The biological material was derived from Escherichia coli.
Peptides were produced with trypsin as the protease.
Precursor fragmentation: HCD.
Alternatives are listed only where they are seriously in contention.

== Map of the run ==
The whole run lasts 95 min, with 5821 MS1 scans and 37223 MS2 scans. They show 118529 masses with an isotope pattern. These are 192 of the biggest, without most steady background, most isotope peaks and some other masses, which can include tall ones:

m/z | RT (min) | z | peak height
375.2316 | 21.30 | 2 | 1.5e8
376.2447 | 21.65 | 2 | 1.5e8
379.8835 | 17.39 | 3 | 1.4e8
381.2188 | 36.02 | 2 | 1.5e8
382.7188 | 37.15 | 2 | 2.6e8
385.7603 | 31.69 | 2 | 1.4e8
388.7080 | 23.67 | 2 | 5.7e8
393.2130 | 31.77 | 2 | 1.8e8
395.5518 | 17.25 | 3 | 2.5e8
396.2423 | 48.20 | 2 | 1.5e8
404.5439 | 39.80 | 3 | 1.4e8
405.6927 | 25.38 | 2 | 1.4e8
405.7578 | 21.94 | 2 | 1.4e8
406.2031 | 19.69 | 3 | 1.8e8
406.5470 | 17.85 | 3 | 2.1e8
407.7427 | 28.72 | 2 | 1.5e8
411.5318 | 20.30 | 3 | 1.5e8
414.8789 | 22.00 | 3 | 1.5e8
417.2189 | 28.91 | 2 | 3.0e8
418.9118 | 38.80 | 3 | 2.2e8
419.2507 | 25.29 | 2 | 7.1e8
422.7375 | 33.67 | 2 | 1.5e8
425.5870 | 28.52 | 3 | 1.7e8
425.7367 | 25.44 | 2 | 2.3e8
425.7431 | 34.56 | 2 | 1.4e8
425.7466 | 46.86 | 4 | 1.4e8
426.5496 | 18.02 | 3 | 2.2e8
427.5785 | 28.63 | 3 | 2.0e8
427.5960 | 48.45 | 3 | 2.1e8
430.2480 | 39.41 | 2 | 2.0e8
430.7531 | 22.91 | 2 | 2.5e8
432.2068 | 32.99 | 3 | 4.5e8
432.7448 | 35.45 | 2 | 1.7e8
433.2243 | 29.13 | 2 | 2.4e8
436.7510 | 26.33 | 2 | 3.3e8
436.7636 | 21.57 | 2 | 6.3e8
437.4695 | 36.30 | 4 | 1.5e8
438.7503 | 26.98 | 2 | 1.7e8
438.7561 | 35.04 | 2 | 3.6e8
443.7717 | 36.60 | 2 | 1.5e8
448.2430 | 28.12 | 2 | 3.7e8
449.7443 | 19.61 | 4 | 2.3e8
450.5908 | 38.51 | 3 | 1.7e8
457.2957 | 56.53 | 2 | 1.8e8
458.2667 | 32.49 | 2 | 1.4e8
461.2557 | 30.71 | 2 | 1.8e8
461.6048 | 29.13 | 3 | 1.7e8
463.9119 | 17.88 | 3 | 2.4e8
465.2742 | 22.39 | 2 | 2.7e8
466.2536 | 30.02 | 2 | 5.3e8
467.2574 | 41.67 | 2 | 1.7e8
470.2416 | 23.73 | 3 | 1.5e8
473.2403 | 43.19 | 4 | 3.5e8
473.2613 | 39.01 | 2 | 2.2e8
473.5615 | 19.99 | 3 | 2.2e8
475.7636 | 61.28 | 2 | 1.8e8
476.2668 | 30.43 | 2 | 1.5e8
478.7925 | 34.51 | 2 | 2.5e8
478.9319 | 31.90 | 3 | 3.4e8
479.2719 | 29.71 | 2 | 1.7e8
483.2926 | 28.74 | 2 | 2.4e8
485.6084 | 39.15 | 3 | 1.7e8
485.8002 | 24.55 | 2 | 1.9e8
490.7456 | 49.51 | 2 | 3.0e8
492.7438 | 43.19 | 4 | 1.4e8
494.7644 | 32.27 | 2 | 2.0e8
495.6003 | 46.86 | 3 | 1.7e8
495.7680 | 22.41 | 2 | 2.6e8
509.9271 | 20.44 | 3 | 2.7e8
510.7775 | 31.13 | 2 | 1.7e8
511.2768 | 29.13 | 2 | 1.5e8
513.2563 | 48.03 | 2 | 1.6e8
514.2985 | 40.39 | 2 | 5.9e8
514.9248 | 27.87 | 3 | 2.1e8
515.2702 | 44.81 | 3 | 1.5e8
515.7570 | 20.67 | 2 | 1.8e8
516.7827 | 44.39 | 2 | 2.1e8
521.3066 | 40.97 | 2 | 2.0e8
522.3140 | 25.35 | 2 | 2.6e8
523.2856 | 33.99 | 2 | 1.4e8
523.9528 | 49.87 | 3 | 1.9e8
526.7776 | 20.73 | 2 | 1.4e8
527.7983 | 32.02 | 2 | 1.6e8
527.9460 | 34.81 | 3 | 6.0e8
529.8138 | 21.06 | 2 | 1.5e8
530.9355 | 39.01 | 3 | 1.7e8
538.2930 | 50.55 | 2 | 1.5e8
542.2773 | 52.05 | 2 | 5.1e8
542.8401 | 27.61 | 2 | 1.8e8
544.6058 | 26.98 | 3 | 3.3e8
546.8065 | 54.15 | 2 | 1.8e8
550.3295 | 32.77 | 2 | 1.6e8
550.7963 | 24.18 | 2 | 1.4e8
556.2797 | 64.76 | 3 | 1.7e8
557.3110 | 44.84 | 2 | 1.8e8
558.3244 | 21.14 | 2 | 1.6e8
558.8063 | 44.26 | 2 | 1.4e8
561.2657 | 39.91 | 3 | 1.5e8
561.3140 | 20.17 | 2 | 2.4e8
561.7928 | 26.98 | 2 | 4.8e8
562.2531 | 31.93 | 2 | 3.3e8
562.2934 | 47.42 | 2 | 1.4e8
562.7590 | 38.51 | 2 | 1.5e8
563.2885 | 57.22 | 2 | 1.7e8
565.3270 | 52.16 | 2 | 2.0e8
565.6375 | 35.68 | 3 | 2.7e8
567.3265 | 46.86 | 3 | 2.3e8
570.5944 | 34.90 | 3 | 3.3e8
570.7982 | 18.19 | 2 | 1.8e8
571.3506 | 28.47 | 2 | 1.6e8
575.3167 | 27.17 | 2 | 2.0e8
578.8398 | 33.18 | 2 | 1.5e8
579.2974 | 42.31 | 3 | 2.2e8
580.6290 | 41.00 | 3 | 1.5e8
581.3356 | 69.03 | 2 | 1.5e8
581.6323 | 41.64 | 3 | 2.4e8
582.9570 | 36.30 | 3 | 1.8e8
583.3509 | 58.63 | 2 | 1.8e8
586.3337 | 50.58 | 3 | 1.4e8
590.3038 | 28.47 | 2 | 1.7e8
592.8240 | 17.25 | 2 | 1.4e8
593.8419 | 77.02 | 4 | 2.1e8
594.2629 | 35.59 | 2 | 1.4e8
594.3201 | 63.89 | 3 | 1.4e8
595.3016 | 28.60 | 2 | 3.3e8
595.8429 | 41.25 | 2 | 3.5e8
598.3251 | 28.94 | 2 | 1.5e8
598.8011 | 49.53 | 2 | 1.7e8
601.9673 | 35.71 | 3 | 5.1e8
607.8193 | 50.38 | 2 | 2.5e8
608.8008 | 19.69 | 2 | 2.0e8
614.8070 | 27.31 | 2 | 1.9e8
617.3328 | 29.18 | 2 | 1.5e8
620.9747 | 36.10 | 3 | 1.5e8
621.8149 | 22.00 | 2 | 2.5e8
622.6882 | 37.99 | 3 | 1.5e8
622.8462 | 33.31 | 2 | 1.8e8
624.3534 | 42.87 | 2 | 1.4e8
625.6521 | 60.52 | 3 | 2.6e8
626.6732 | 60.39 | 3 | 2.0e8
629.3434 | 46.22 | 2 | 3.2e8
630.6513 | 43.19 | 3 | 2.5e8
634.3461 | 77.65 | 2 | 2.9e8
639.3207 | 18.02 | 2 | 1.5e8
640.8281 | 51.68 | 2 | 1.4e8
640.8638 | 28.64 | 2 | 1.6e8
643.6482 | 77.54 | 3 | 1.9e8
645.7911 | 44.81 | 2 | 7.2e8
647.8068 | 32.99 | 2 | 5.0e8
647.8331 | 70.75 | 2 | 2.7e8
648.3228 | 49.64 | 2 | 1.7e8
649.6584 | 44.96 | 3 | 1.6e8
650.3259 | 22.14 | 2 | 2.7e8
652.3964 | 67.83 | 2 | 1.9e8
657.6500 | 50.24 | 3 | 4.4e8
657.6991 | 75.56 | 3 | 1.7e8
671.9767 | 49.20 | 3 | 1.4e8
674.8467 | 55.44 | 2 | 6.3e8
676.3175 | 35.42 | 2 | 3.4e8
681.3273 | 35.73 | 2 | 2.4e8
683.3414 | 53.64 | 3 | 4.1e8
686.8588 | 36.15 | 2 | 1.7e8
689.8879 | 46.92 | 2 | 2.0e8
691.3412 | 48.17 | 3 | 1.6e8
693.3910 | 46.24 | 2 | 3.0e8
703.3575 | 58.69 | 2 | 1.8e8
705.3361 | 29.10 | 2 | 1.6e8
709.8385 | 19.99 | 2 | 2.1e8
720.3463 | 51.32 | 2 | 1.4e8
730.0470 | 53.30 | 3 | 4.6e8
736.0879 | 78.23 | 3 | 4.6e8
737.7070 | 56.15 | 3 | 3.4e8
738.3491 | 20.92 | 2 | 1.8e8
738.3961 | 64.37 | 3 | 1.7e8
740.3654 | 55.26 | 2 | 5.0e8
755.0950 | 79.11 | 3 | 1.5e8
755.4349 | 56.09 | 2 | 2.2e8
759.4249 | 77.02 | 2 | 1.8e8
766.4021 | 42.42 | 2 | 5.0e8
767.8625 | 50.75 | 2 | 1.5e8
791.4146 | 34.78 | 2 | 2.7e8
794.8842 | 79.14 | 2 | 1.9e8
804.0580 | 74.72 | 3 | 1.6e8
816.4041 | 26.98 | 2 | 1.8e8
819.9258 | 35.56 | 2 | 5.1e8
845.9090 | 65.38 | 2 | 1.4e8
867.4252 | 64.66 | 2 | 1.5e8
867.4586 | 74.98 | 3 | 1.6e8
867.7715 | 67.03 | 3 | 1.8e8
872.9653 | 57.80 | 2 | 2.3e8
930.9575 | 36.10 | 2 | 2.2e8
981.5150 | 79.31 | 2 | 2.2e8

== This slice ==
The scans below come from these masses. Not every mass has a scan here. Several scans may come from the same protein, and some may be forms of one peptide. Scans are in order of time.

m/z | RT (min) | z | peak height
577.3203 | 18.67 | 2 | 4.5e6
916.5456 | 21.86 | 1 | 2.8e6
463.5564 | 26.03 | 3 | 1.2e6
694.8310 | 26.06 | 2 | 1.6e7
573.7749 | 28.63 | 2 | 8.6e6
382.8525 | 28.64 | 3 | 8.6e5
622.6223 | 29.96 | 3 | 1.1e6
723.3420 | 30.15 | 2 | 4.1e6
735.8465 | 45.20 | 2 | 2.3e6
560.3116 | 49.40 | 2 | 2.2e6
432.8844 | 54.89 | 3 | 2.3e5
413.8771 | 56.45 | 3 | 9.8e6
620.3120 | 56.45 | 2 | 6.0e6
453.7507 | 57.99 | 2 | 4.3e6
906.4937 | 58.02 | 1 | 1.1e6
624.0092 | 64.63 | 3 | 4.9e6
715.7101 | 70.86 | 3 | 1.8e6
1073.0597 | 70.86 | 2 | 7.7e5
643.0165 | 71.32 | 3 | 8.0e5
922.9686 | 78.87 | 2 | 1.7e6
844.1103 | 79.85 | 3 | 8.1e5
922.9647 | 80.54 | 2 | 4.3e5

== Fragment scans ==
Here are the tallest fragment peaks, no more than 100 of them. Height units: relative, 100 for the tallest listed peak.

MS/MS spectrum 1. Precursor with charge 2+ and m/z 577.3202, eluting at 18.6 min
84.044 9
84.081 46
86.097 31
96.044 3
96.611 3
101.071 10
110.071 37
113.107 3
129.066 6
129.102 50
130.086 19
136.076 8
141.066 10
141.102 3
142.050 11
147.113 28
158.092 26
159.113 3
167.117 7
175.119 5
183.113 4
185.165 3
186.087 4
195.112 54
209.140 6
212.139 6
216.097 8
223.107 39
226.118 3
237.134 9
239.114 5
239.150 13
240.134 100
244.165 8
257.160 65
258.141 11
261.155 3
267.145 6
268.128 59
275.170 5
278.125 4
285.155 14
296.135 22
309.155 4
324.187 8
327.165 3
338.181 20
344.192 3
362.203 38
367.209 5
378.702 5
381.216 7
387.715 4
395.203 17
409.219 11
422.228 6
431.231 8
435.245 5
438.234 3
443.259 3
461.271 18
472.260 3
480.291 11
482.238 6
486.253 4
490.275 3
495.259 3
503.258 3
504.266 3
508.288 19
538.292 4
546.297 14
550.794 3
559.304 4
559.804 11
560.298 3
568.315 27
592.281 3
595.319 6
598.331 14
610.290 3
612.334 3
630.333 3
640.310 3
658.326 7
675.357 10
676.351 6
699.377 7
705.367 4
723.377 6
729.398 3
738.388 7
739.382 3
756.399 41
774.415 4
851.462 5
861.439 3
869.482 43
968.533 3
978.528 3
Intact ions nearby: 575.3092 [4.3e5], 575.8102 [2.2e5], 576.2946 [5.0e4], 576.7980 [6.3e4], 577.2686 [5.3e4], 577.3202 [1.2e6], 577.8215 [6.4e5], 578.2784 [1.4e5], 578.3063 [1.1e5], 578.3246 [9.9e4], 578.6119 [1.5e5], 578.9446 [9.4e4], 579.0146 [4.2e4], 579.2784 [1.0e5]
Peptide call: (cam)-QVLGTHVSQK
How sure: 0.40
Also possible: something else (0.60)
Protein: Alanine--tRNA ligase (alaS, P00957), if the peptide is right
Matched peaks: 84.044 = immonium Q-NH3; 84.081 = immonium K-NH3; 86.097 = immonium L/I; 101.071 = immonium Q; 110.071 = immonium H; 129.102 = y1-H2O; 130.086 = y1-NH3; 147.113 = y1; 158.092 = a1; 186.087 = b1; 209.140 = internal HV-CO; 216.097 = internal SQ; 237.134 = internal HV; 239.114 = internal TH; 257.160 = a2; 258.141 = y2-NH3; 267.145 = b2-H2O; 268.128 = b2-NH3; 275.170 = y2; 278.125 = internal GTH-H2O; 285.155 = b2; 296.135 = internal GTH; 338.181 = b6-H2O++; 344.192 = y3-H2O; 362.203 = y3; 378.702 = y7++; 381.216 = b3-NH3; 387.715 = b7-H2O++; 395.203 = internal GTHV; 409.219 = internal LGTH; 431.231 = b8-H2O++; 435.245 = y8++; 438.234 = b4-NH3; 443.259 = y4-H2O; 461.271 = y4; 495.259 = b9-H2O++; 504.266 = b9++; 568.315 = prec-H2O++; 598.331 = y5; 675.357 = b6-H2O; 699.377 = y6; 738.388 = y7-H2O; 756.399 = y7; 869.482 = y8

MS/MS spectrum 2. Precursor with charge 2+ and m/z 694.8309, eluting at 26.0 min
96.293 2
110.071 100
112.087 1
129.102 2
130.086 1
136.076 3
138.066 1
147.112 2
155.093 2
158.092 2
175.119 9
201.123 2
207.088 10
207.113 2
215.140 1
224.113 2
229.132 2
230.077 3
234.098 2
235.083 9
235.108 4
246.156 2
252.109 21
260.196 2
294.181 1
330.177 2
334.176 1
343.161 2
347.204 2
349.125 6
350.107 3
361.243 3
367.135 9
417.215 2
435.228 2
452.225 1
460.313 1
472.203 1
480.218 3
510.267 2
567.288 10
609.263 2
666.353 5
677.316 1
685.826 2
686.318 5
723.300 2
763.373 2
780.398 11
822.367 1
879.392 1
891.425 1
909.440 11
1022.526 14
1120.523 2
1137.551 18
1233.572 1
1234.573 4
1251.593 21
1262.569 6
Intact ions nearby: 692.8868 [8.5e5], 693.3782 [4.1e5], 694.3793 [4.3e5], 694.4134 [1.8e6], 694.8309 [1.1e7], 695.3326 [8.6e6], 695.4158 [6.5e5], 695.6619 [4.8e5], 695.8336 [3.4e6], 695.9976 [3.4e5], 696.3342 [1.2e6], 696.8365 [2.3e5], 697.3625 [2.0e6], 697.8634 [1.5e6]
Peptide call: HNDLENVGYTAR
How sure: 0.99
Protein: Alanine--tRNA ligase (alaS, P00957)
Matched peaks: 110.071 = immonium H; 112.087 = immonium R-NH3; 136.076 = immonium Y; 158.092 = y1-NH3; 175.119 = y1; 224.113 = a2; 229.132 = y2-NH3; 230.077 = internal ND; 234.098 = b2-H2O; 235.083 = b2-NH3; 246.156 = y2; 252.109 = b2; 330.177 = y3-NH3; 343.161 = internal NDL; 347.204 = y3; 349.125 = b3-H2O; 350.107 = b3-NH3; 367.135 = b3; 452.225 = a4; 472.203 = internal NDLE; 480.218 = b4; 510.267 = y4; 567.288 = y5; 609.263 = b5; 666.353 = y6; 685.826 = prec-H2O++; 686.318 = prec-NH3++; 723.300 = b6; 763.373 = y7-NH3; 780.398 = y7; 822.367 = b7; 879.392 = b8; 891.425 = y8-H2O; 909.440 = y8; 1022.526 = y9; 1120.523 = y10-NH3; 1137.551 = y10; 1233.572 = y11-H2O; 1234.573 = y11-NH3; 1251.593 = y11

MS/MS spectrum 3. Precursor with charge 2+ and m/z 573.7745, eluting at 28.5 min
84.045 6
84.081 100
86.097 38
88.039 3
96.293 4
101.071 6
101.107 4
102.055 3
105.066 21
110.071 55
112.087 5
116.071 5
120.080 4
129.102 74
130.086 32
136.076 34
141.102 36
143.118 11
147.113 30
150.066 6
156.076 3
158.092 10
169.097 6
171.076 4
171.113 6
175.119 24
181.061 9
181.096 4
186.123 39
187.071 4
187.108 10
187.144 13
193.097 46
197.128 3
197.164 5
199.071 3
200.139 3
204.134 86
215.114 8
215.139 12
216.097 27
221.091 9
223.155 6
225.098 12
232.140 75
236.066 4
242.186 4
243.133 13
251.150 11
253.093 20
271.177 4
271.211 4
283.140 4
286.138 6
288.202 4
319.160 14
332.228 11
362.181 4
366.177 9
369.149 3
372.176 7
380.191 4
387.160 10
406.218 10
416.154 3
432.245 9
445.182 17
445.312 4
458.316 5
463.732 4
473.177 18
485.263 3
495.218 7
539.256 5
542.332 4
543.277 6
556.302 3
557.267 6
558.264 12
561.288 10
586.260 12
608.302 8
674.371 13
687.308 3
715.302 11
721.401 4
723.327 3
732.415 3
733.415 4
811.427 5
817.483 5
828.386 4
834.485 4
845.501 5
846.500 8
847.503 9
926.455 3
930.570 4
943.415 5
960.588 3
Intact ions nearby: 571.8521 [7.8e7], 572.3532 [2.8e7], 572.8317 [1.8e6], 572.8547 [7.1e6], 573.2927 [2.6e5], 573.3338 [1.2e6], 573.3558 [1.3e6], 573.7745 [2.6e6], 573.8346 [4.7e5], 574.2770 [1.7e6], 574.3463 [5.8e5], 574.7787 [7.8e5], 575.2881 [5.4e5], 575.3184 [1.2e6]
Peptide call: GYDHLELN(deam)GK
How sure: 0.99
Protein: Alanine--tRNA ligase (alaS, P00957)
Matched peaks: 84.045 = immonium E-H2O; 84.081 = immonium K-NH3; 86.097 = immonium L/I; 88.039 = immonium D; 101.107 = immonium K; 102.055 = immonium E; 110.071 = immonium H; 129.102 = y1-H2O; 130.086 = y1-NH3; 136.076 = immonium Y; 147.113 = y1; 186.123 = y2-H2O; 187.108 = y2-NH3; 193.097 = a2; 204.134 = y2; 221.091 = b2; 286.138 = internal LN(deam)G; 319.160 = y3; 362.181 = internal HLE-H2O; 366.177 = internal DHL; 380.191 = internal HLE; 406.218 = y7++; 416.154 = internal YDH; 432.245 = y4; 445.182 = a4; 463.732 = y8++; 473.177 = b4; 495.218 = internal DHLE; 543.277 = y5-H2O; 558.264 = a5; 561.288 = y5; 586.260 = b5; 674.371 = y6; 687.308 = a6; 715.302 = b6; 811.427 = y7; 828.386 = b7; 926.455 = y8; 943.415 = b8

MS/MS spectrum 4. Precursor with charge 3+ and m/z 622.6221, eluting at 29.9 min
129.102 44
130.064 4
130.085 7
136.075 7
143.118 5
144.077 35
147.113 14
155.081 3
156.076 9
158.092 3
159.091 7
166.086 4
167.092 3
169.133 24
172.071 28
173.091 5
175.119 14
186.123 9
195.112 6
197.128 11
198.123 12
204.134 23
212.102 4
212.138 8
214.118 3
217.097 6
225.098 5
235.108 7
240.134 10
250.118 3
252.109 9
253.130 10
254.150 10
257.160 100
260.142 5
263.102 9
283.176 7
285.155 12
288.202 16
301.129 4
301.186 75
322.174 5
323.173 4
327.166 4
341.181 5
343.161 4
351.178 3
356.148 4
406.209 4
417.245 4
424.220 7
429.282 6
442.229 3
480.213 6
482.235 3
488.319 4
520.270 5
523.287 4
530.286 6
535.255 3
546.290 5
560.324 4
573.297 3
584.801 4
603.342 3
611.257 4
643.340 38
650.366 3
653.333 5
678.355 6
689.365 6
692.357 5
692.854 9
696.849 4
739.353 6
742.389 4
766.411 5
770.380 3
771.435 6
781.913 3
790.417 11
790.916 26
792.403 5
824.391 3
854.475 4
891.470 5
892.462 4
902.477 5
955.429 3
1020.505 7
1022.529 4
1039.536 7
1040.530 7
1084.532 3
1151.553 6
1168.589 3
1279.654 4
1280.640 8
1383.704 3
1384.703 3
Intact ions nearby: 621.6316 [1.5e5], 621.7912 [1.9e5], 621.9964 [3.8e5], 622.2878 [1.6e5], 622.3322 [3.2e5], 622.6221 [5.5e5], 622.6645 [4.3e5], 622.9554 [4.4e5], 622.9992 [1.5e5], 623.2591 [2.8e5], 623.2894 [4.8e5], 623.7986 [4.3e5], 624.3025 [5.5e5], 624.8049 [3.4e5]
Peptide call: FDFSHNEAM(ox)KPEEIR
How sure: 0.90
Protein: Alanine--tRNA ligase (alaS, P00957)
Matched peaks: 158.092 = y1-NH3; 175.119 = y1; 235.108 = a2; 263.102 = b2; 288.202 = y2; 322.174 = y5++; 417.245 = y3; 535.255 = y13+++; 546.290 = y4; 643.340 = y5; 771.435 = y6; 854.475 = y7-CH4SO; 1168.589 = y10-CH4SO

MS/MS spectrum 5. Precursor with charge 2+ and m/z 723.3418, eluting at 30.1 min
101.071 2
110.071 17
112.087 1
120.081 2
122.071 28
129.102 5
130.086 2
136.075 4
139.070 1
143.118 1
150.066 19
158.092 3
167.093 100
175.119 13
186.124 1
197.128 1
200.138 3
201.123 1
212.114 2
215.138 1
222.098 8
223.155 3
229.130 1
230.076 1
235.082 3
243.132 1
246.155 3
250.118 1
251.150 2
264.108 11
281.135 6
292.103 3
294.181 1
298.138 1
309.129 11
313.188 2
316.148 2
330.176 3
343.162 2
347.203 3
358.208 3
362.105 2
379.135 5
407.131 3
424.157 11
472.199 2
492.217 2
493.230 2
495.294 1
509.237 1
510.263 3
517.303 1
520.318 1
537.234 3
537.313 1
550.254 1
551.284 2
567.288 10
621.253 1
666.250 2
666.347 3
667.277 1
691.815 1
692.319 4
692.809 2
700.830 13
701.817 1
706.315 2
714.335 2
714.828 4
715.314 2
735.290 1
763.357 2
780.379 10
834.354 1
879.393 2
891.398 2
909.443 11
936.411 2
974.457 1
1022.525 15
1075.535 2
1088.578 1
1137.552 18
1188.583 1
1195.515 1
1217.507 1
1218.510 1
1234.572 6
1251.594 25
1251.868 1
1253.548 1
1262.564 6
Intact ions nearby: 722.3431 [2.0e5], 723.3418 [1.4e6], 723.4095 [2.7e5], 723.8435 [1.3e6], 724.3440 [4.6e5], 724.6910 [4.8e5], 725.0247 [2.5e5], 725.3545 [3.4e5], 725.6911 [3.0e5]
Relative to scan 2, the neutral mass is about 57.02 Da heavier. The peaks in common include scan 2's y2, y3, y4, y5, y8, y9, y10 and y11. Shifted by that mass: that scan's b2 to 309.129, b3 to 424.157, b4 to 537.234, b7 to 879.393, b8 to 936.411.
Peptide call: (cam)-HNDLENVGYTAR
How sure: 0.60
Also possible: H(cam)NDLENVGYTAR (0.30)
Too few site-determining ions to place the modification firmly.
Protein: Alanine--tRNA ligase (alaS, P00957)
Matched peaks under the best match: 110.071 = immonium H; 112.087 = immonium R-NH3; 136.075 = immonium Y; 158.092 = y1-NH3; 167.093 = a1; 175.119 = y1; 215.138 = internal LE-CO; 229.130 = y2-NH3; 230.076 = internal ND; 243.132 = internal LE; 246.155 = y2; 281.135 = a2; 292.103 = b2-NH3; 309.129 = b2; 330.176 = y3-NH3; 343.162 = internal NDL; 347.203 = y3; 407.131 = b3-NH3; 424.157 = b3; 510.263 = y4; 537.234 = b4; 567.288 = y5; 714.335 = prec-H2O++; 714.828 = prec-NH3++; 879.393 = b7; 909.443 = y8; 936.411 = b8; 1022.525 = y9; 1137.552 = y10; 1234.572 = y11-NH3; 1251.594 = y11; 1253.548 = b11-H2O

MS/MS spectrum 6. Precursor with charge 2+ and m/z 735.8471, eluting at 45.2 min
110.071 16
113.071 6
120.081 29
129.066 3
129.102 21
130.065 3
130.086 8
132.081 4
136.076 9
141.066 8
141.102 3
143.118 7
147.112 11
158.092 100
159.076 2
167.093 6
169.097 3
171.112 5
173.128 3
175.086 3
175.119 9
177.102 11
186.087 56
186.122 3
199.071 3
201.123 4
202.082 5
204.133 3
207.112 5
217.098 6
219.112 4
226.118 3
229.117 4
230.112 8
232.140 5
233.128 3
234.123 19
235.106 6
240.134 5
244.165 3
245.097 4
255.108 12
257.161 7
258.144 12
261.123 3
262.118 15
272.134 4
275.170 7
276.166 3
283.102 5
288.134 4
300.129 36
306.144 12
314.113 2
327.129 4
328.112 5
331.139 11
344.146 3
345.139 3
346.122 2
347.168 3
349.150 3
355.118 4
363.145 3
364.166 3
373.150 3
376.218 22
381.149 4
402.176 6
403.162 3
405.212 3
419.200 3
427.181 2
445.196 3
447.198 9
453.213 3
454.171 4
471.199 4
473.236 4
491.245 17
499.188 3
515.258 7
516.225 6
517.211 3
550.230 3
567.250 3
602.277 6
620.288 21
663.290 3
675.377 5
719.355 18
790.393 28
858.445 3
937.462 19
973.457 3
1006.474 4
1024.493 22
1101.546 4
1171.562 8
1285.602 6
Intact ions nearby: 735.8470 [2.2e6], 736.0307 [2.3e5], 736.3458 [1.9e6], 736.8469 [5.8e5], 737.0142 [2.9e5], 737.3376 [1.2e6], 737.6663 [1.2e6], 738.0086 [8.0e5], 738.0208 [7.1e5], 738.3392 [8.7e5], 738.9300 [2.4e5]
Peptide call: (cam)-GANFSFAVEDTQK
How sure: 0.70
Also possible: something else (0.30)
Protein: Alanine--tRNA ligase (alaS, P00957), if the peptide is right
Matched peaks: 120.081 = immonium F; 129.102 = y1-H2O; 130.086 = y1-NH3; 143.118 = internal AV-CO; 147.112 = y1; 158.092 = a2; 171.112 = internal AV; 186.087 = b2; 201.123 = internal VE-CO; 207.112 = internal FS-CO; 217.098 = internal FS-H2O; 219.112 = internal FA; 229.117 = internal VE; 230.112 = internal TQ; 234.123 = internal NF-CO; 235.106 = internal FS; 257.161 = y2-H2O; 258.144 = y2-NH3; 262.118 = internal NF; 272.134 = a3; 275.170 = y2; 283.102 = b3-NH3; 288.134 = internal SFA-H2O; 300.129 = b3; 306.144 = internal SFA; 327.129 = internal DTQ-H2O; 328.112 = internal EDT-H2O; 331.139 = internal NFS-H2O; 344.146 = internal VED; 345.139 = internal DTQ; 346.122 = internal EDT; 349.150 = internal NFS; 376.218 = y3; 405.212 = internal SFAV; 419.200 = a4; 447.198 = b4; 453.213 = internal FSFA; 473.236 = y4-H2O; 491.245 = y4; 602.277 = y5-H2O; 620.288 = y5; 663.290 = b6-H2O; 719.355 = y6; 790.393 = y7; 937.462 = y8; 1006.474 = y9-H2O; 1024.493 = y9; 1171.562 = y10; 1285.602 = y11

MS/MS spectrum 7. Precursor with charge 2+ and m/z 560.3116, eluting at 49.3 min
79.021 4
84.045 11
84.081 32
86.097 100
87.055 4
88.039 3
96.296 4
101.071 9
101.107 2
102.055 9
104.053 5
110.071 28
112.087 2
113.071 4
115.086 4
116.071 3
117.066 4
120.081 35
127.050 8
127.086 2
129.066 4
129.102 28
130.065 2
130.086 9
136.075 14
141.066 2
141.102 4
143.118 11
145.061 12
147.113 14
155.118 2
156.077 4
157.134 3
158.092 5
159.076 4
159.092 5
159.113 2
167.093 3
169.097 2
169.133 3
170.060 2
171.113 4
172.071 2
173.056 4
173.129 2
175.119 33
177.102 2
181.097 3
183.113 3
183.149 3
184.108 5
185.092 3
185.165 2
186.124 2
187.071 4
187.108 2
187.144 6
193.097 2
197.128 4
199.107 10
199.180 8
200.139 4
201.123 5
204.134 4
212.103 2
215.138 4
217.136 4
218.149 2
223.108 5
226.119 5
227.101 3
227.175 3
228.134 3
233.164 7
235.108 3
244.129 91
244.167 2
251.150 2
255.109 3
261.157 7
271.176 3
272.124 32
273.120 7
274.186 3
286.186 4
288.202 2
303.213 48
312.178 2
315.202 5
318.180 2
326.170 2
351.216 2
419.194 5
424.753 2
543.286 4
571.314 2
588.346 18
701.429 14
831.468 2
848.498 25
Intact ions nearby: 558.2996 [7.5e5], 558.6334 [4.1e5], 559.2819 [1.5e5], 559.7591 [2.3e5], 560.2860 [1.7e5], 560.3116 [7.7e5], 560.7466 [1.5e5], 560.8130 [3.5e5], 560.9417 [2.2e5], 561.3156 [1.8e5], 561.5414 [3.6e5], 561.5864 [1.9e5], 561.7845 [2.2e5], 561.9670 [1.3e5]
Peptide call: (cam)-DVFLGLDKR
How sure: 0.80
Also possible: D(cam)VFLGLDKR (0.05); something else (0.15)
Too few site-determining ions to place the modification firmly.
Protein: Alanine--tRNA ligase (alaS, P00957)
Matched peaks under the best match: 84.081 = immonium K-NH3; 86.097 = immonium L/I; 88.039 = immonium D; 101.107 = immonium K; 112.087 = immonium R-NH3; 120.081 = immonium F; 143.118 = internal LG-CO; 145.061 = a1; 158.092 = y1-NH3; 171.113 = internal LG; 173.056 = b1; 175.119 = y1; 233.164 = internal FL-CO; 244.129 = a2; 261.157 = internal FL; 272.124 = b2; 286.186 = y2-NH3; 303.213 = y2; 318.180 = internal FLG; 351.216 = y6++; 419.194 = b3; 424.753 = y7++; 571.314 = y5-NH3; 588.346 = y5; 701.429 = y6; 831.468 = y7-NH3; 848.498 = y7

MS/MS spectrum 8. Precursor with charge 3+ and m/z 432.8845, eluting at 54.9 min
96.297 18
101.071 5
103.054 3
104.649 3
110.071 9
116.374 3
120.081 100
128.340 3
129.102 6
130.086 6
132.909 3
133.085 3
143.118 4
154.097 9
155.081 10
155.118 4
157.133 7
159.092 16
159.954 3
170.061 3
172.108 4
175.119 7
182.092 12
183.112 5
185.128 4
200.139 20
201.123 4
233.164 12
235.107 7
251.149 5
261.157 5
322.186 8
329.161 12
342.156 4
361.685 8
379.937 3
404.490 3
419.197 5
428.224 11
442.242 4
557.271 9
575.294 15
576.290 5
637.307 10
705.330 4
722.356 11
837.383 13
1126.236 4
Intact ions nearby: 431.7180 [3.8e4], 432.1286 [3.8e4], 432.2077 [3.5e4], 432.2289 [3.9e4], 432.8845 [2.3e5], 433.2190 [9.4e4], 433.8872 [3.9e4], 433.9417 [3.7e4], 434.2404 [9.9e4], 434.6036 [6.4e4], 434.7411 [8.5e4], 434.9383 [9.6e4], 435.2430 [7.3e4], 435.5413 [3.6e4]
Peptide call: QAFLDFFH(cam)SK
How sure: 0.40
Also possible: something else (0.60)
Protein: Alanine--tRNA ligase (alaS, P00957), if the peptide is right
Matched peaks: 101.071 = a1; 110.071 = immonium H; 120.081 = immonium F; 129.102 = y1-H2O; 130.086 = y1-NH3; 172.108 = a2; 182.092 = b2-H2O; 233.164 = internal FL-CO; 261.157 = internal FL; 329.161 = b3-H2O; 342.156 = internal FH(cam); 361.685 = y5++; 419.197 = y6++; 428.224 = y3; 442.242 = b4-H2O; 557.271 = b5-H2O; 575.294 = y4; 705.330 = b6-NH3; 722.356 = b6; 837.383 = y6

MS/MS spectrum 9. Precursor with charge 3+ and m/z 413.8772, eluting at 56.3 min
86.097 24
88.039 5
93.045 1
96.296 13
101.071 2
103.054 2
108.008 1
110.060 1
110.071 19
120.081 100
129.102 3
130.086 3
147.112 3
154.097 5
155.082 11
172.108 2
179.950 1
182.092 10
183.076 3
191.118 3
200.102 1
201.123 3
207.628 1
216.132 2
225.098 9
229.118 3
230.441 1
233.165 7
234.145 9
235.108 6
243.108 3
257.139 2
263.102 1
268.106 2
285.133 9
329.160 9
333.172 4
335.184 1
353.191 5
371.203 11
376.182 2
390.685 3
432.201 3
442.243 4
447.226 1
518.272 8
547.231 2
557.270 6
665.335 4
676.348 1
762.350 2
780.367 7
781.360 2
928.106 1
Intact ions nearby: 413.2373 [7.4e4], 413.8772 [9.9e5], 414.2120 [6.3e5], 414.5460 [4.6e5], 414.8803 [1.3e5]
Peptide call: QAFLDFFHSK
How sure: 0.99
Protein: Alanine--tRNA ligase (alaS, P00957)
Matched peaks: 86.097 = immonium L/I; 88.039 = immonium D; 101.071 = a1; 110.071 = immonium H; 120.081 = immonium F; 129.102 = y1-H2O; 130.086 = y1-NH3; 147.112 = y1; 172.108 = a2; 182.092 = b2-H2O; 183.076 = b2-NH3; 200.102 = b2; 201.123 = internal LD-CO; 216.132 = y2-H2O; 225.098 = internal HS; 229.118 = internal LD; 234.145 = y2; 235.108 = internal DF-CO; 257.139 = internal FH-CO; 263.102 = internal DF; 285.133 = internal FH; 329.160 = b3-H2O; 333.172 = y5++; 353.191 = y3-H2O; 371.203 = y3; 390.685 = y6++; 432.201 = internal FFH; 442.243 = b4-H2O; 447.226 = y7++; 518.272 = y4; 547.231 = internal DFFH; 557.270 = b5-H2O; 665.335 = y5; 762.350 = y6-H2O; 780.367 = y6

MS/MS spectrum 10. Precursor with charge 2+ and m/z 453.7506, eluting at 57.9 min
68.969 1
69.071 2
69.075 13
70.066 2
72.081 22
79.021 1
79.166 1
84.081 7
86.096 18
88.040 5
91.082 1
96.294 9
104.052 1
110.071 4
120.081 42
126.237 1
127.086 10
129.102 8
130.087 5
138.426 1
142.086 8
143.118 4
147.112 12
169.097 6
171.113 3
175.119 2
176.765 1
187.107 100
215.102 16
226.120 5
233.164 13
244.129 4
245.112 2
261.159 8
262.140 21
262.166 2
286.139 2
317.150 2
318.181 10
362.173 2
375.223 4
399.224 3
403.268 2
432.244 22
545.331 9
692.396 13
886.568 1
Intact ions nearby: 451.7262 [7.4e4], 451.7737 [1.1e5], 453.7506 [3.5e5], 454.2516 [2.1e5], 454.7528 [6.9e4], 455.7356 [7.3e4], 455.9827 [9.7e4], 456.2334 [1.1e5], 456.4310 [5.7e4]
Peptide call: DVFLGLDK
How sure: 0.99
Protein: Alanine--tRNA ligase (alaS, P00957)
Matched peaks: 72.081 = immonium V; 84.081 = immonium K-NH3; 86.096 = immonium L/I; 88.040 = a1; 120.081 = immonium F; 129.102 = y1-H2O; 130.087 = y1-NH3; 143.118 = internal LG-CO; 147.112 = y1; 171.113 = internal LG; 187.107 = a2; 215.102 = b2; 233.164 = internal FL-CO; 244.129 = y2-H2O; 245.112 = y2-NH3; 261.159 = internal FL; 262.140 = y2; 286.139 = internal GLD; 318.181 = internal FLG; 362.173 = b3; 375.223 = y3; 399.224 = internal LGLD; 432.244 = y4; 545.331 = y5; 692.396 = y6

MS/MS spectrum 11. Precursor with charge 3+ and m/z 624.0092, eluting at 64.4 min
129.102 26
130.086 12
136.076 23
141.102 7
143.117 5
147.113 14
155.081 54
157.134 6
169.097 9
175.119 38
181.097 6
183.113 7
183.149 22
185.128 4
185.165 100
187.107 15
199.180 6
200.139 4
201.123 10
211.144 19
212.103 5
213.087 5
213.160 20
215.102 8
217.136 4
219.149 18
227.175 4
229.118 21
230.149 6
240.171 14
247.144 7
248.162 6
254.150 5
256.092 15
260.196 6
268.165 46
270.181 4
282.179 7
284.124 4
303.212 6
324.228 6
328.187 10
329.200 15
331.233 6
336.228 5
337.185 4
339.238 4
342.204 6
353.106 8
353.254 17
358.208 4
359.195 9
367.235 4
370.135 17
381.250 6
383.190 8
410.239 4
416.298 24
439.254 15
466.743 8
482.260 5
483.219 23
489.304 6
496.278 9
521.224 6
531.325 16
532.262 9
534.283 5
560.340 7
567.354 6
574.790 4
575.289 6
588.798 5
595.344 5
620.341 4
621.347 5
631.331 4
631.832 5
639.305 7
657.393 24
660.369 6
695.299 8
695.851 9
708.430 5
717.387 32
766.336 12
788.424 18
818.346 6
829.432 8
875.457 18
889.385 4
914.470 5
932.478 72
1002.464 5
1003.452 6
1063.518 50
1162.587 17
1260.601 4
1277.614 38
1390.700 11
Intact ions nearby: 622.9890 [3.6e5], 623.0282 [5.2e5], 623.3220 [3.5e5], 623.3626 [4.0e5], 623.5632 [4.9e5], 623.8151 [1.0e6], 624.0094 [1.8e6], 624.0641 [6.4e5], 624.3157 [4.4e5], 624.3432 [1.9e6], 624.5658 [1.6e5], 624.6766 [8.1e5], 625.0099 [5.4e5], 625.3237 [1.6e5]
Peptide call: LVGPLIDVMGSAGEDLKR
How sure: 0.99
Protein: Alanine--tRNA ligase (alaS, P00957)
Matched peaks: 155.081 = internal GP; 175.119 = y1; 183.149 = internal PL-CO; 185.165 = a2; 187.107 = internal DV-CO; 199.180 = internal LI-CO; 200.139 = y3-NH3++; 201.123 = internal ID-CO; 211.144 = internal PL; 213.160 = b2; 215.102 = internal DV; 227.175 = internal LI; 229.118 = internal ID; 254.150 = internal VGP; 268.165 = internal GPL; 270.181 = b3; 303.212 = y2; 324.228 = internal PLI; 328.187 = internal IDV; 339.238 = a4; 342.204 = internal LID; 359.195 = y6++; 367.235 = b4; 381.250 = internal GPLI; 416.298 = y3; 439.254 = internal PLID; 466.743 = y9++; 531.325 = y4; 532.262 = y10++; 534.283 = y15+++; 639.305 = y12++; 660.369 = y5; 695.851 = y13++; 708.430 = b7; 717.387 = y6; 788.424 = y7; 829.432 = y16++; 875.457 = y8; 914.470 = y9-H2O; 932.478 = y9; 1063.518 = y10; 1162.587 = y11; 1277.614 = y12; 1390.700 = y13

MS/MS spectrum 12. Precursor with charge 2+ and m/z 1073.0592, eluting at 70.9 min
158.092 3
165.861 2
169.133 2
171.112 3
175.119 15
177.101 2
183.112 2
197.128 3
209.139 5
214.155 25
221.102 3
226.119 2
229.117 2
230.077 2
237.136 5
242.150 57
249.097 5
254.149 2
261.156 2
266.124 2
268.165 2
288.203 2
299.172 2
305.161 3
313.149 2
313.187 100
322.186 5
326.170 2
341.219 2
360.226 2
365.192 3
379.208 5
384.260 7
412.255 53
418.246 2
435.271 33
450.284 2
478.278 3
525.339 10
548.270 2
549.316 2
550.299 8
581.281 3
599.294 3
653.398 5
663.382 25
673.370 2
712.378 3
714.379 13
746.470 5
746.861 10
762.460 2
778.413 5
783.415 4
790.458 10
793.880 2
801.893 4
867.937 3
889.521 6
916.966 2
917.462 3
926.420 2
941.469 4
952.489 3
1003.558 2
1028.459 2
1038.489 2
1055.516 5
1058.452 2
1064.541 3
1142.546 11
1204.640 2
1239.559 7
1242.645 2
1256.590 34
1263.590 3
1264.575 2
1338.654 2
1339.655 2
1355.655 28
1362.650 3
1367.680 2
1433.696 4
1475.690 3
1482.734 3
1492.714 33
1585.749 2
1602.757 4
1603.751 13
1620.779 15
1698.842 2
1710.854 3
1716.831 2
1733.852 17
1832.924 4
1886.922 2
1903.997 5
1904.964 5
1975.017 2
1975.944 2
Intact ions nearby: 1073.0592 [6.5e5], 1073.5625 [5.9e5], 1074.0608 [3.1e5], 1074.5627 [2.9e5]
Peptide call: (cam)-IAAVLQHVNSNYDIDLFR
How sure: 0.90
Protein: Alanine--tRNA ligase (alaS, P00957)
Matched peaks: 158.092 = y1-NH3; 171.112 = b1; 175.119 = y1; 209.139 = internal HV-CO; 214.155 = a2; 229.117 = internal DI; 237.136 = internal HV; 242.150 = b2; 266.124 = internal QH; 305.161 = y2-NH3; 313.187 = b3; 322.186 = y2; 341.219 = internal VLQ; 365.192 = internal QHV; 379.208 = internal LQH; 384.260 = a4; 412.255 = b4; 418.246 = y3-NH3; 435.271 = y3; 478.278 = internal VLQH; 525.339 = b5; 550.299 = y4; 653.398 = b6; 663.382 = y5; 746.861 = y12++; 762.460 = a7; 778.413 = y6; 790.458 = b7; 801.893 = y13-H2O++; 889.521 = b8; 916.966 = y15++; 917.462 = y15++ 13C; 941.469 = y7; 952.489 = y16++; 1003.558 = b9; 1038.489 = y8-NH3; 1055.516 = y8; 1064.541 = prec-NH3++; 1142.546 = y9; 1204.640 = b11; 1239.559 = y10-NH3; 1256.590 = y10; 1355.655 = y11; 1475.690 = y12-NH3; 1482.734 = b13; 1492.714 = y12; 1602.757 = y13-H2O; 1603.751 = y13-NH3; 1620.779 = y13; 1710.854 = b15; 1716.831 = y14-NH3; 1733.852 = y14; 1832.924 = y15; 1886.922 = y16-NH3; 1975.017 = y17

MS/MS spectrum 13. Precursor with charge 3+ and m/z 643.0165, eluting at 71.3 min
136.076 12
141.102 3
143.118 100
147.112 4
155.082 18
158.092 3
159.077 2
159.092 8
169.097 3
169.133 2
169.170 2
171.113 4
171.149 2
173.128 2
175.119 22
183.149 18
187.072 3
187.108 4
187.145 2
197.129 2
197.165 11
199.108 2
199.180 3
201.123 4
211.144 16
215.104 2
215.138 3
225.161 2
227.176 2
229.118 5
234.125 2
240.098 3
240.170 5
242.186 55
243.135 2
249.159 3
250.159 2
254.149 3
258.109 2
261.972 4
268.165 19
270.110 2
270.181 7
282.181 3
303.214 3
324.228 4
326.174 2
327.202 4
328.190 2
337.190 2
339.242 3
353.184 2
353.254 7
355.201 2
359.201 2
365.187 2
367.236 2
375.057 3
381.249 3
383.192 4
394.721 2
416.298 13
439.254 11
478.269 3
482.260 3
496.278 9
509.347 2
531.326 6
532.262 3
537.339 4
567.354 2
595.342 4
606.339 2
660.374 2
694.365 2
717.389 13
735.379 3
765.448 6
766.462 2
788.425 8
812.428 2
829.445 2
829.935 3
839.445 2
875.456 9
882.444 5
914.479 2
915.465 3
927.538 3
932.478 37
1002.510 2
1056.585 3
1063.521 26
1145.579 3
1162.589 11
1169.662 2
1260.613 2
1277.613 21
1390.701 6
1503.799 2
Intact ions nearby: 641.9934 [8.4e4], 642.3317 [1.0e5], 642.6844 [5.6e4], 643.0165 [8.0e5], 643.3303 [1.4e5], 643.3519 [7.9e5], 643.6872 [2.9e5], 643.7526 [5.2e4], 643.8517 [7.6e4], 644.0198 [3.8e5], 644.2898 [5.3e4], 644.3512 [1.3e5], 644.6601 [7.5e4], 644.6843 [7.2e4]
Against scan 11, the neutral mass is about 57.02 Da heavier. The peaks in common include that scan's y7, y8, y9, y10, y10++, y11, y12 and y13. Shifted by that mass: scan 11's b2 to 270.181, b3 to 327.202, b7 to 765.448.
Peptide call: (cam)-LVGPLIDVMGSAGEDLKR
How sure: 0.75
Also possible: something else (0.25)
Protein: Alanine--tRNA ligase (alaS, P00957), if the peptide is right
Matched peaks: 143.118 = a1; 155.082 = internal GP; 158.092 = y1-NH3; 159.077 = internal SA; 171.113 = b1; 175.119 = y1; 183.149 = internal PL-CO; 187.072 = internal GE; 187.108 = internal DV-CO; 199.180 = internal LI-CO; 201.123 = internal ID-CO; 211.144 = internal PL; 215.104 = internal DV; 227.176 = internal LI; 229.118 = internal ID; 240.098 = internal AGE-H2O; 242.186 = a2; 254.149 = internal VGP; 258.109 = internal AGE; 268.165 = internal GPL; 270.181 = b2; 303.214 = y2; 324.228 = internal PLI; 327.202 = b3; 359.201 = y6++; 367.236 = internal VGPL; 381.249 = internal GPLI; 394.721 = y7++; 416.298 = y3; 439.254 = internal PLID; 509.347 = a5; 531.326 = y4; 532.262 = y10++; 537.339 = b5; 660.374 = y5; 717.389 = y6; 765.448 = b7; 788.425 = y7; 875.456 = y8; 932.478 = y9; 1063.521 = y10; 1162.589 = y11; 1277.613 = y12; 1390.701 = y13

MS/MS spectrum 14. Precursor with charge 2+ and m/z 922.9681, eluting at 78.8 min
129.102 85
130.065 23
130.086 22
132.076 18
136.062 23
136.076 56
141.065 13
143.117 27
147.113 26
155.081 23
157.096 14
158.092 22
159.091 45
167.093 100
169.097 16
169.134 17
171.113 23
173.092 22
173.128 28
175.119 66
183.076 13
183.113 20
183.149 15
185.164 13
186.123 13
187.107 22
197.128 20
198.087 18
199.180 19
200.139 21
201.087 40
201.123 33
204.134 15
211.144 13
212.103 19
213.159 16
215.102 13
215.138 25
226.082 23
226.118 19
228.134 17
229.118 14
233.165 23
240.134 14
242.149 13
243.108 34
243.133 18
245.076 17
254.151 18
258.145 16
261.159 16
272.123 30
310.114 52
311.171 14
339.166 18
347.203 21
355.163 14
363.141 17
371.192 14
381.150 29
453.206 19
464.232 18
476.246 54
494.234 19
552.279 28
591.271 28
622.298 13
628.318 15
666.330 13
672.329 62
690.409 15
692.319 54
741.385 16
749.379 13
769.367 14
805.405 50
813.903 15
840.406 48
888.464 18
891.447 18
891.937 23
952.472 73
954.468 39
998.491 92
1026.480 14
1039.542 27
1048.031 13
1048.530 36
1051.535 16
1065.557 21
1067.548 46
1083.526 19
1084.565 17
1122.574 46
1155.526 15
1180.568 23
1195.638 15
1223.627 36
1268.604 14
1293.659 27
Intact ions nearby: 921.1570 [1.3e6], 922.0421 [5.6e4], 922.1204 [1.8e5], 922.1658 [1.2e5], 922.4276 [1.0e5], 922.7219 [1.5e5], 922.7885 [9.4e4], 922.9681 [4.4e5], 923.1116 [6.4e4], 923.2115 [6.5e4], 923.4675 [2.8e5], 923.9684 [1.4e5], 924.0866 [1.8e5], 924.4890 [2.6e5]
Peptide call: H(cam)DAIQFAWELLTSEK
How sure: 0.30
Also possible: HD(cam)AIQFAWELLTSEK (0.10); something else (0.60)
Too few site-determining ions to place the modification firmly.
Protein: Alanine--tRNA ligase (alaS, P00957), if the peptide is right
Matched peaks under the best match: 129.102 = y1-H2O; 130.086 = y1-NH3; 147.113 = y1; 159.091 = immonium W; 167.093 = a1; 258.145 = y2-H2O; 310.114 = b2; 363.141 = b3-H2O; 381.150 = b3; 464.232 = y4; 494.234 = b4; 622.298 = b5; 690.409 = y6; 769.367 = b6; 840.406 = b7; 1026.480 = b8; 1155.526 = b9; 1223.627 = y10; 1268.604 = b10

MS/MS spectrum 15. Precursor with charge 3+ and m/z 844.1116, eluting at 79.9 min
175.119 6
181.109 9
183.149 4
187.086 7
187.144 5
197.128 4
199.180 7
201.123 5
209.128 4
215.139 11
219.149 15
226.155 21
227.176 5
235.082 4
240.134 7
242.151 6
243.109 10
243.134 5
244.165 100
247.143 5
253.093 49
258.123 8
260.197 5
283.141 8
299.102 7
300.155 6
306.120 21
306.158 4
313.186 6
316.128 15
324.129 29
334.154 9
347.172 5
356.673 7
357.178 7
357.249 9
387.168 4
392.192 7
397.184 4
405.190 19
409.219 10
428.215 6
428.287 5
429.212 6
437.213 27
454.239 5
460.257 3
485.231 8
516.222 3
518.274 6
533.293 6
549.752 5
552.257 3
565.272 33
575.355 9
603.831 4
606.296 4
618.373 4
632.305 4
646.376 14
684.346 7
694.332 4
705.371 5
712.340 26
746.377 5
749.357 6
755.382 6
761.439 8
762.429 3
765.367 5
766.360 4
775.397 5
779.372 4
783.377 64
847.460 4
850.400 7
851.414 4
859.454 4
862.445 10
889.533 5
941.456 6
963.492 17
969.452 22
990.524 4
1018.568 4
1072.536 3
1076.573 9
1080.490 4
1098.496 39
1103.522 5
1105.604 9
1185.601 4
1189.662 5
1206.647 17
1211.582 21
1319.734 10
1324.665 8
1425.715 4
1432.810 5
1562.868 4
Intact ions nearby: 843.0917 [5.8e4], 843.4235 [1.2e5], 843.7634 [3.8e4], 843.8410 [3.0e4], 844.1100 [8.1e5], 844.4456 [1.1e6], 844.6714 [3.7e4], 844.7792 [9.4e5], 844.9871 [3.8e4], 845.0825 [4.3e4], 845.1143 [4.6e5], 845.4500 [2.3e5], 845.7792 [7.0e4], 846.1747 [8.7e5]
Peptide call: HDAIQFAWELLTSEKWFALPK
How sure: 0.99
Protein: Alanine--tRNA ligase (alaS, P00957)
Matched peaks: 187.144 = internal LT-CO; 197.128 = internal LT-H2O; 199.180 = internal LL-CO; 215.139 = internal LT; 226.155 = y2-H2O; 227.176 = internal LL; 235.082 = b2-H2O; 242.151 = internal IQ; 243.134 = internal EL; 244.165 = y2; 253.093 = b2; 258.123 = internal AW; 283.141 = b5++; 300.155 = internal DAI; 306.120 = b3-H2O; 306.158 = internal WF-CO; 313.186 = internal AIQ; 316.128 = internal WE; 324.129 = b3; 334.154 = internal WF; 347.172 = internal QFA; 356.673 = b6++; 357.249 = y3; 387.168 = internal AWE; 392.192 = b7++; 405.190 = internal FAW; 409.219 = a4; 428.215 = internal DAIQ; 428.287 = y4; 429.212 = internal WEL; 437.213 = b4; 460.257 = internal AIQF; 485.231 = b8++; 518.274 = internal WFAL; 549.752 = b9++; 565.272 = b5; 575.355 = y5; 603.831 = y10++; 606.296 = b10++; 684.346 = a6; 694.332 = b6-H2O; 712.340 = b6; 755.382 = a7; 761.439 = y6; 765.367 = b7-H2O; 783.377 = b7; 889.533 = y7; 941.456 = a8; 969.452 = b8; 1018.568 = y8; 1080.490 = b9-H2O; 1098.496 = b9; 1105.604 = y9; 1206.647 = y10; 1211.582 = b10; 1319.734 = y11; 1324.665 = b11; 1425.715 = b12; 1432.810 = y12

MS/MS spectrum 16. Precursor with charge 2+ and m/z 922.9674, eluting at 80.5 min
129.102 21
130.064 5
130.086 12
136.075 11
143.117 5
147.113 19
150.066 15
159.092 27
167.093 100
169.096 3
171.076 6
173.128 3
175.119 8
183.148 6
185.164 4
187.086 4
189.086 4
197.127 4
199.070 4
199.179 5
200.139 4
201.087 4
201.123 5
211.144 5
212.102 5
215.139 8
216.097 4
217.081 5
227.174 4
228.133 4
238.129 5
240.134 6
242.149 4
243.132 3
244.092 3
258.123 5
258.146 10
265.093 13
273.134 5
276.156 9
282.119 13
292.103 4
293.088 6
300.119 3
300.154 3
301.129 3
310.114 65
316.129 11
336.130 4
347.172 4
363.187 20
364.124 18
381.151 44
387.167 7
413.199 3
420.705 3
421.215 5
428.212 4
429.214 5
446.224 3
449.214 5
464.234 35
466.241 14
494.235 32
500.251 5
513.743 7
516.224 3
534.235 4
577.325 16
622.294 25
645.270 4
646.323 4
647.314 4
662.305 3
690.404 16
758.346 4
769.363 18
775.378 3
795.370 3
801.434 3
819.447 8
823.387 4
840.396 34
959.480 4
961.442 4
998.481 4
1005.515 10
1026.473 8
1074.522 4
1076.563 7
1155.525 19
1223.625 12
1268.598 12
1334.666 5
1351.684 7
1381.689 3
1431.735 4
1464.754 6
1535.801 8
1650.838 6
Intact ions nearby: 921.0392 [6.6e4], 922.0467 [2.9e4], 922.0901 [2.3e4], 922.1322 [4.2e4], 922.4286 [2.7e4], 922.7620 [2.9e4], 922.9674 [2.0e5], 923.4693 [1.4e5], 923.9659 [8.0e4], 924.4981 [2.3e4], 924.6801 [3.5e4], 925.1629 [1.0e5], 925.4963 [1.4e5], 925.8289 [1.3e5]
Peptide call: (cam)-HDAIQFAWELLTSEK
How sure: 0.70
Also possible: H(cam)DAIQFAWELLTSEK (0.20)
Too few site-determining ions to place the modification firmly.
Protein: Alanine--tRNA ligase (alaS, P00957)
Matched peaks under the best match: 129.102 = y1-H2O; 130.086 = y1-NH3; 147.113 = y1; 159.092 = immonium W; 167.093 = a1; 171.076 = internal TS-H2O; 189.086 = internal TS; 197.127 = internal LT-H2O; 199.070 = internal SE-H2O; 199.179 = internal LL-CO; 215.139 = internal LT; 217.081 = internal SE; 227.174 = internal LL; 242.149 = internal IQ; 243.132 = internal EL; 258.123 = internal AW; 258.146 = y2-H2O; 276.156 = y2; 282.119 = a2; 292.103 = b2-H2O; 300.154 = internal DAI; 310.114 = b2; 316.129 = internal WE; 347.172 = internal QFA; 363.187 = y3; 381.151 = b3; 387.167 = internal AWE; 420.705 = b7++; 428.212 = internal DAIQ; 429.214 = internal WEL; 446.224 = y4-H2O; 464.234 = y4; 466.241 = a4; 494.235 = b4; 500.251 = internal AWEL; 513.743 = b8++; 534.235 = internal FAWE; 577.325 = y5; 622.294 = b5; 690.404 = y6; 769.363 = b6; 801.434 = y7-H2O; 819.447 = y7; 840.396 = b7; 998.481 = a8; 1005.515 = y8; 1026.473 = b8; 1076.563 = y9; 1155.525 = b9; 1223.625 = y10; 1268.598 = b10; 1334.666 = y11-NH3; 1351.684 = y11; 1381.689 = b11; 1464.754 = y12; 1535.801 = y13; 1650.838 = y14

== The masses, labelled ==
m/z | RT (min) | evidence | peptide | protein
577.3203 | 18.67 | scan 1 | (cam)-QVLGTHVSQK (only a guess) | alaS, if the peptide is right
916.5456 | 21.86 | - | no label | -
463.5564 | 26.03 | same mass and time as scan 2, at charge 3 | HNDLENVGYTAR | alaS
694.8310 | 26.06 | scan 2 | HNDLENVGYTAR | alaS
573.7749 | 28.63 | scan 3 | GYDHLELN(deam)GK | alaS
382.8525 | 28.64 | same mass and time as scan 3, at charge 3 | GYDHLELN(deam)GK | alaS
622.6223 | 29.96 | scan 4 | FDFSHNEAM(ox)KPEEIR | alaS
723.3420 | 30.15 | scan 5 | (cam)-HNDLENVGYTAR (site uncertain) | alaS
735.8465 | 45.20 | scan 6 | (cam)-GANFSFAVEDTQK (uncertain) | alaS, if the peptide is right
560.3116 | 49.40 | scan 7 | (cam)-DVFLGLDKR (site uncertain) | alaS
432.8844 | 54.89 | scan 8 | QAFLDFFH(cam)SK (only a guess) | alaS, if the peptide is right
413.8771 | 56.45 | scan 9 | QAFLDFFHSK | alaS
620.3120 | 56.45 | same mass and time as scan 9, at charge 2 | QAFLDFFHSK | alaS
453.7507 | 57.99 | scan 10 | DVFLGLDK | alaS
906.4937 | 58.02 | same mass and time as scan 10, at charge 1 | DVFLGLDK | alaS
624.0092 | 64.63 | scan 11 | LVGPLIDVMGSAGEDLKR | alaS
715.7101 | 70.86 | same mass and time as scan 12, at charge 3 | (cam)-IAAVLQHVNSNYDIDLFR | alaS
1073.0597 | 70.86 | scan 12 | (cam)-IAAVLQHVNSNYDIDLFR | alaS
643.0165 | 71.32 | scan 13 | (cam)-LVGPLIDVMGSAGEDLKR (uncertain) | alaS, if the peptide is right
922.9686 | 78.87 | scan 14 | H(cam)DAIQFAWELLTSEK (only a guess) | alaS, if the peptide is right
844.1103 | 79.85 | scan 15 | HDAIQFAWELLTSEKWFALPK | alaS
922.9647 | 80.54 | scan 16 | (cam)-HDAIQFAWELLTSEK (site uncertain) | alaS

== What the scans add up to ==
- Scans 2, 3, 4, 5, 7, 9, 10, 11, 12, 15 and 16: 10 peptides of Alanine--tRNA ligase (alaS, P00957). These scans cover residues 10-19, 49-57, 75-86, 105-125, 244-261, 334-351, 460-469 and 596-610 of its 876 residues. Scans 1, 6, 8, 13 and 14 may belong here too.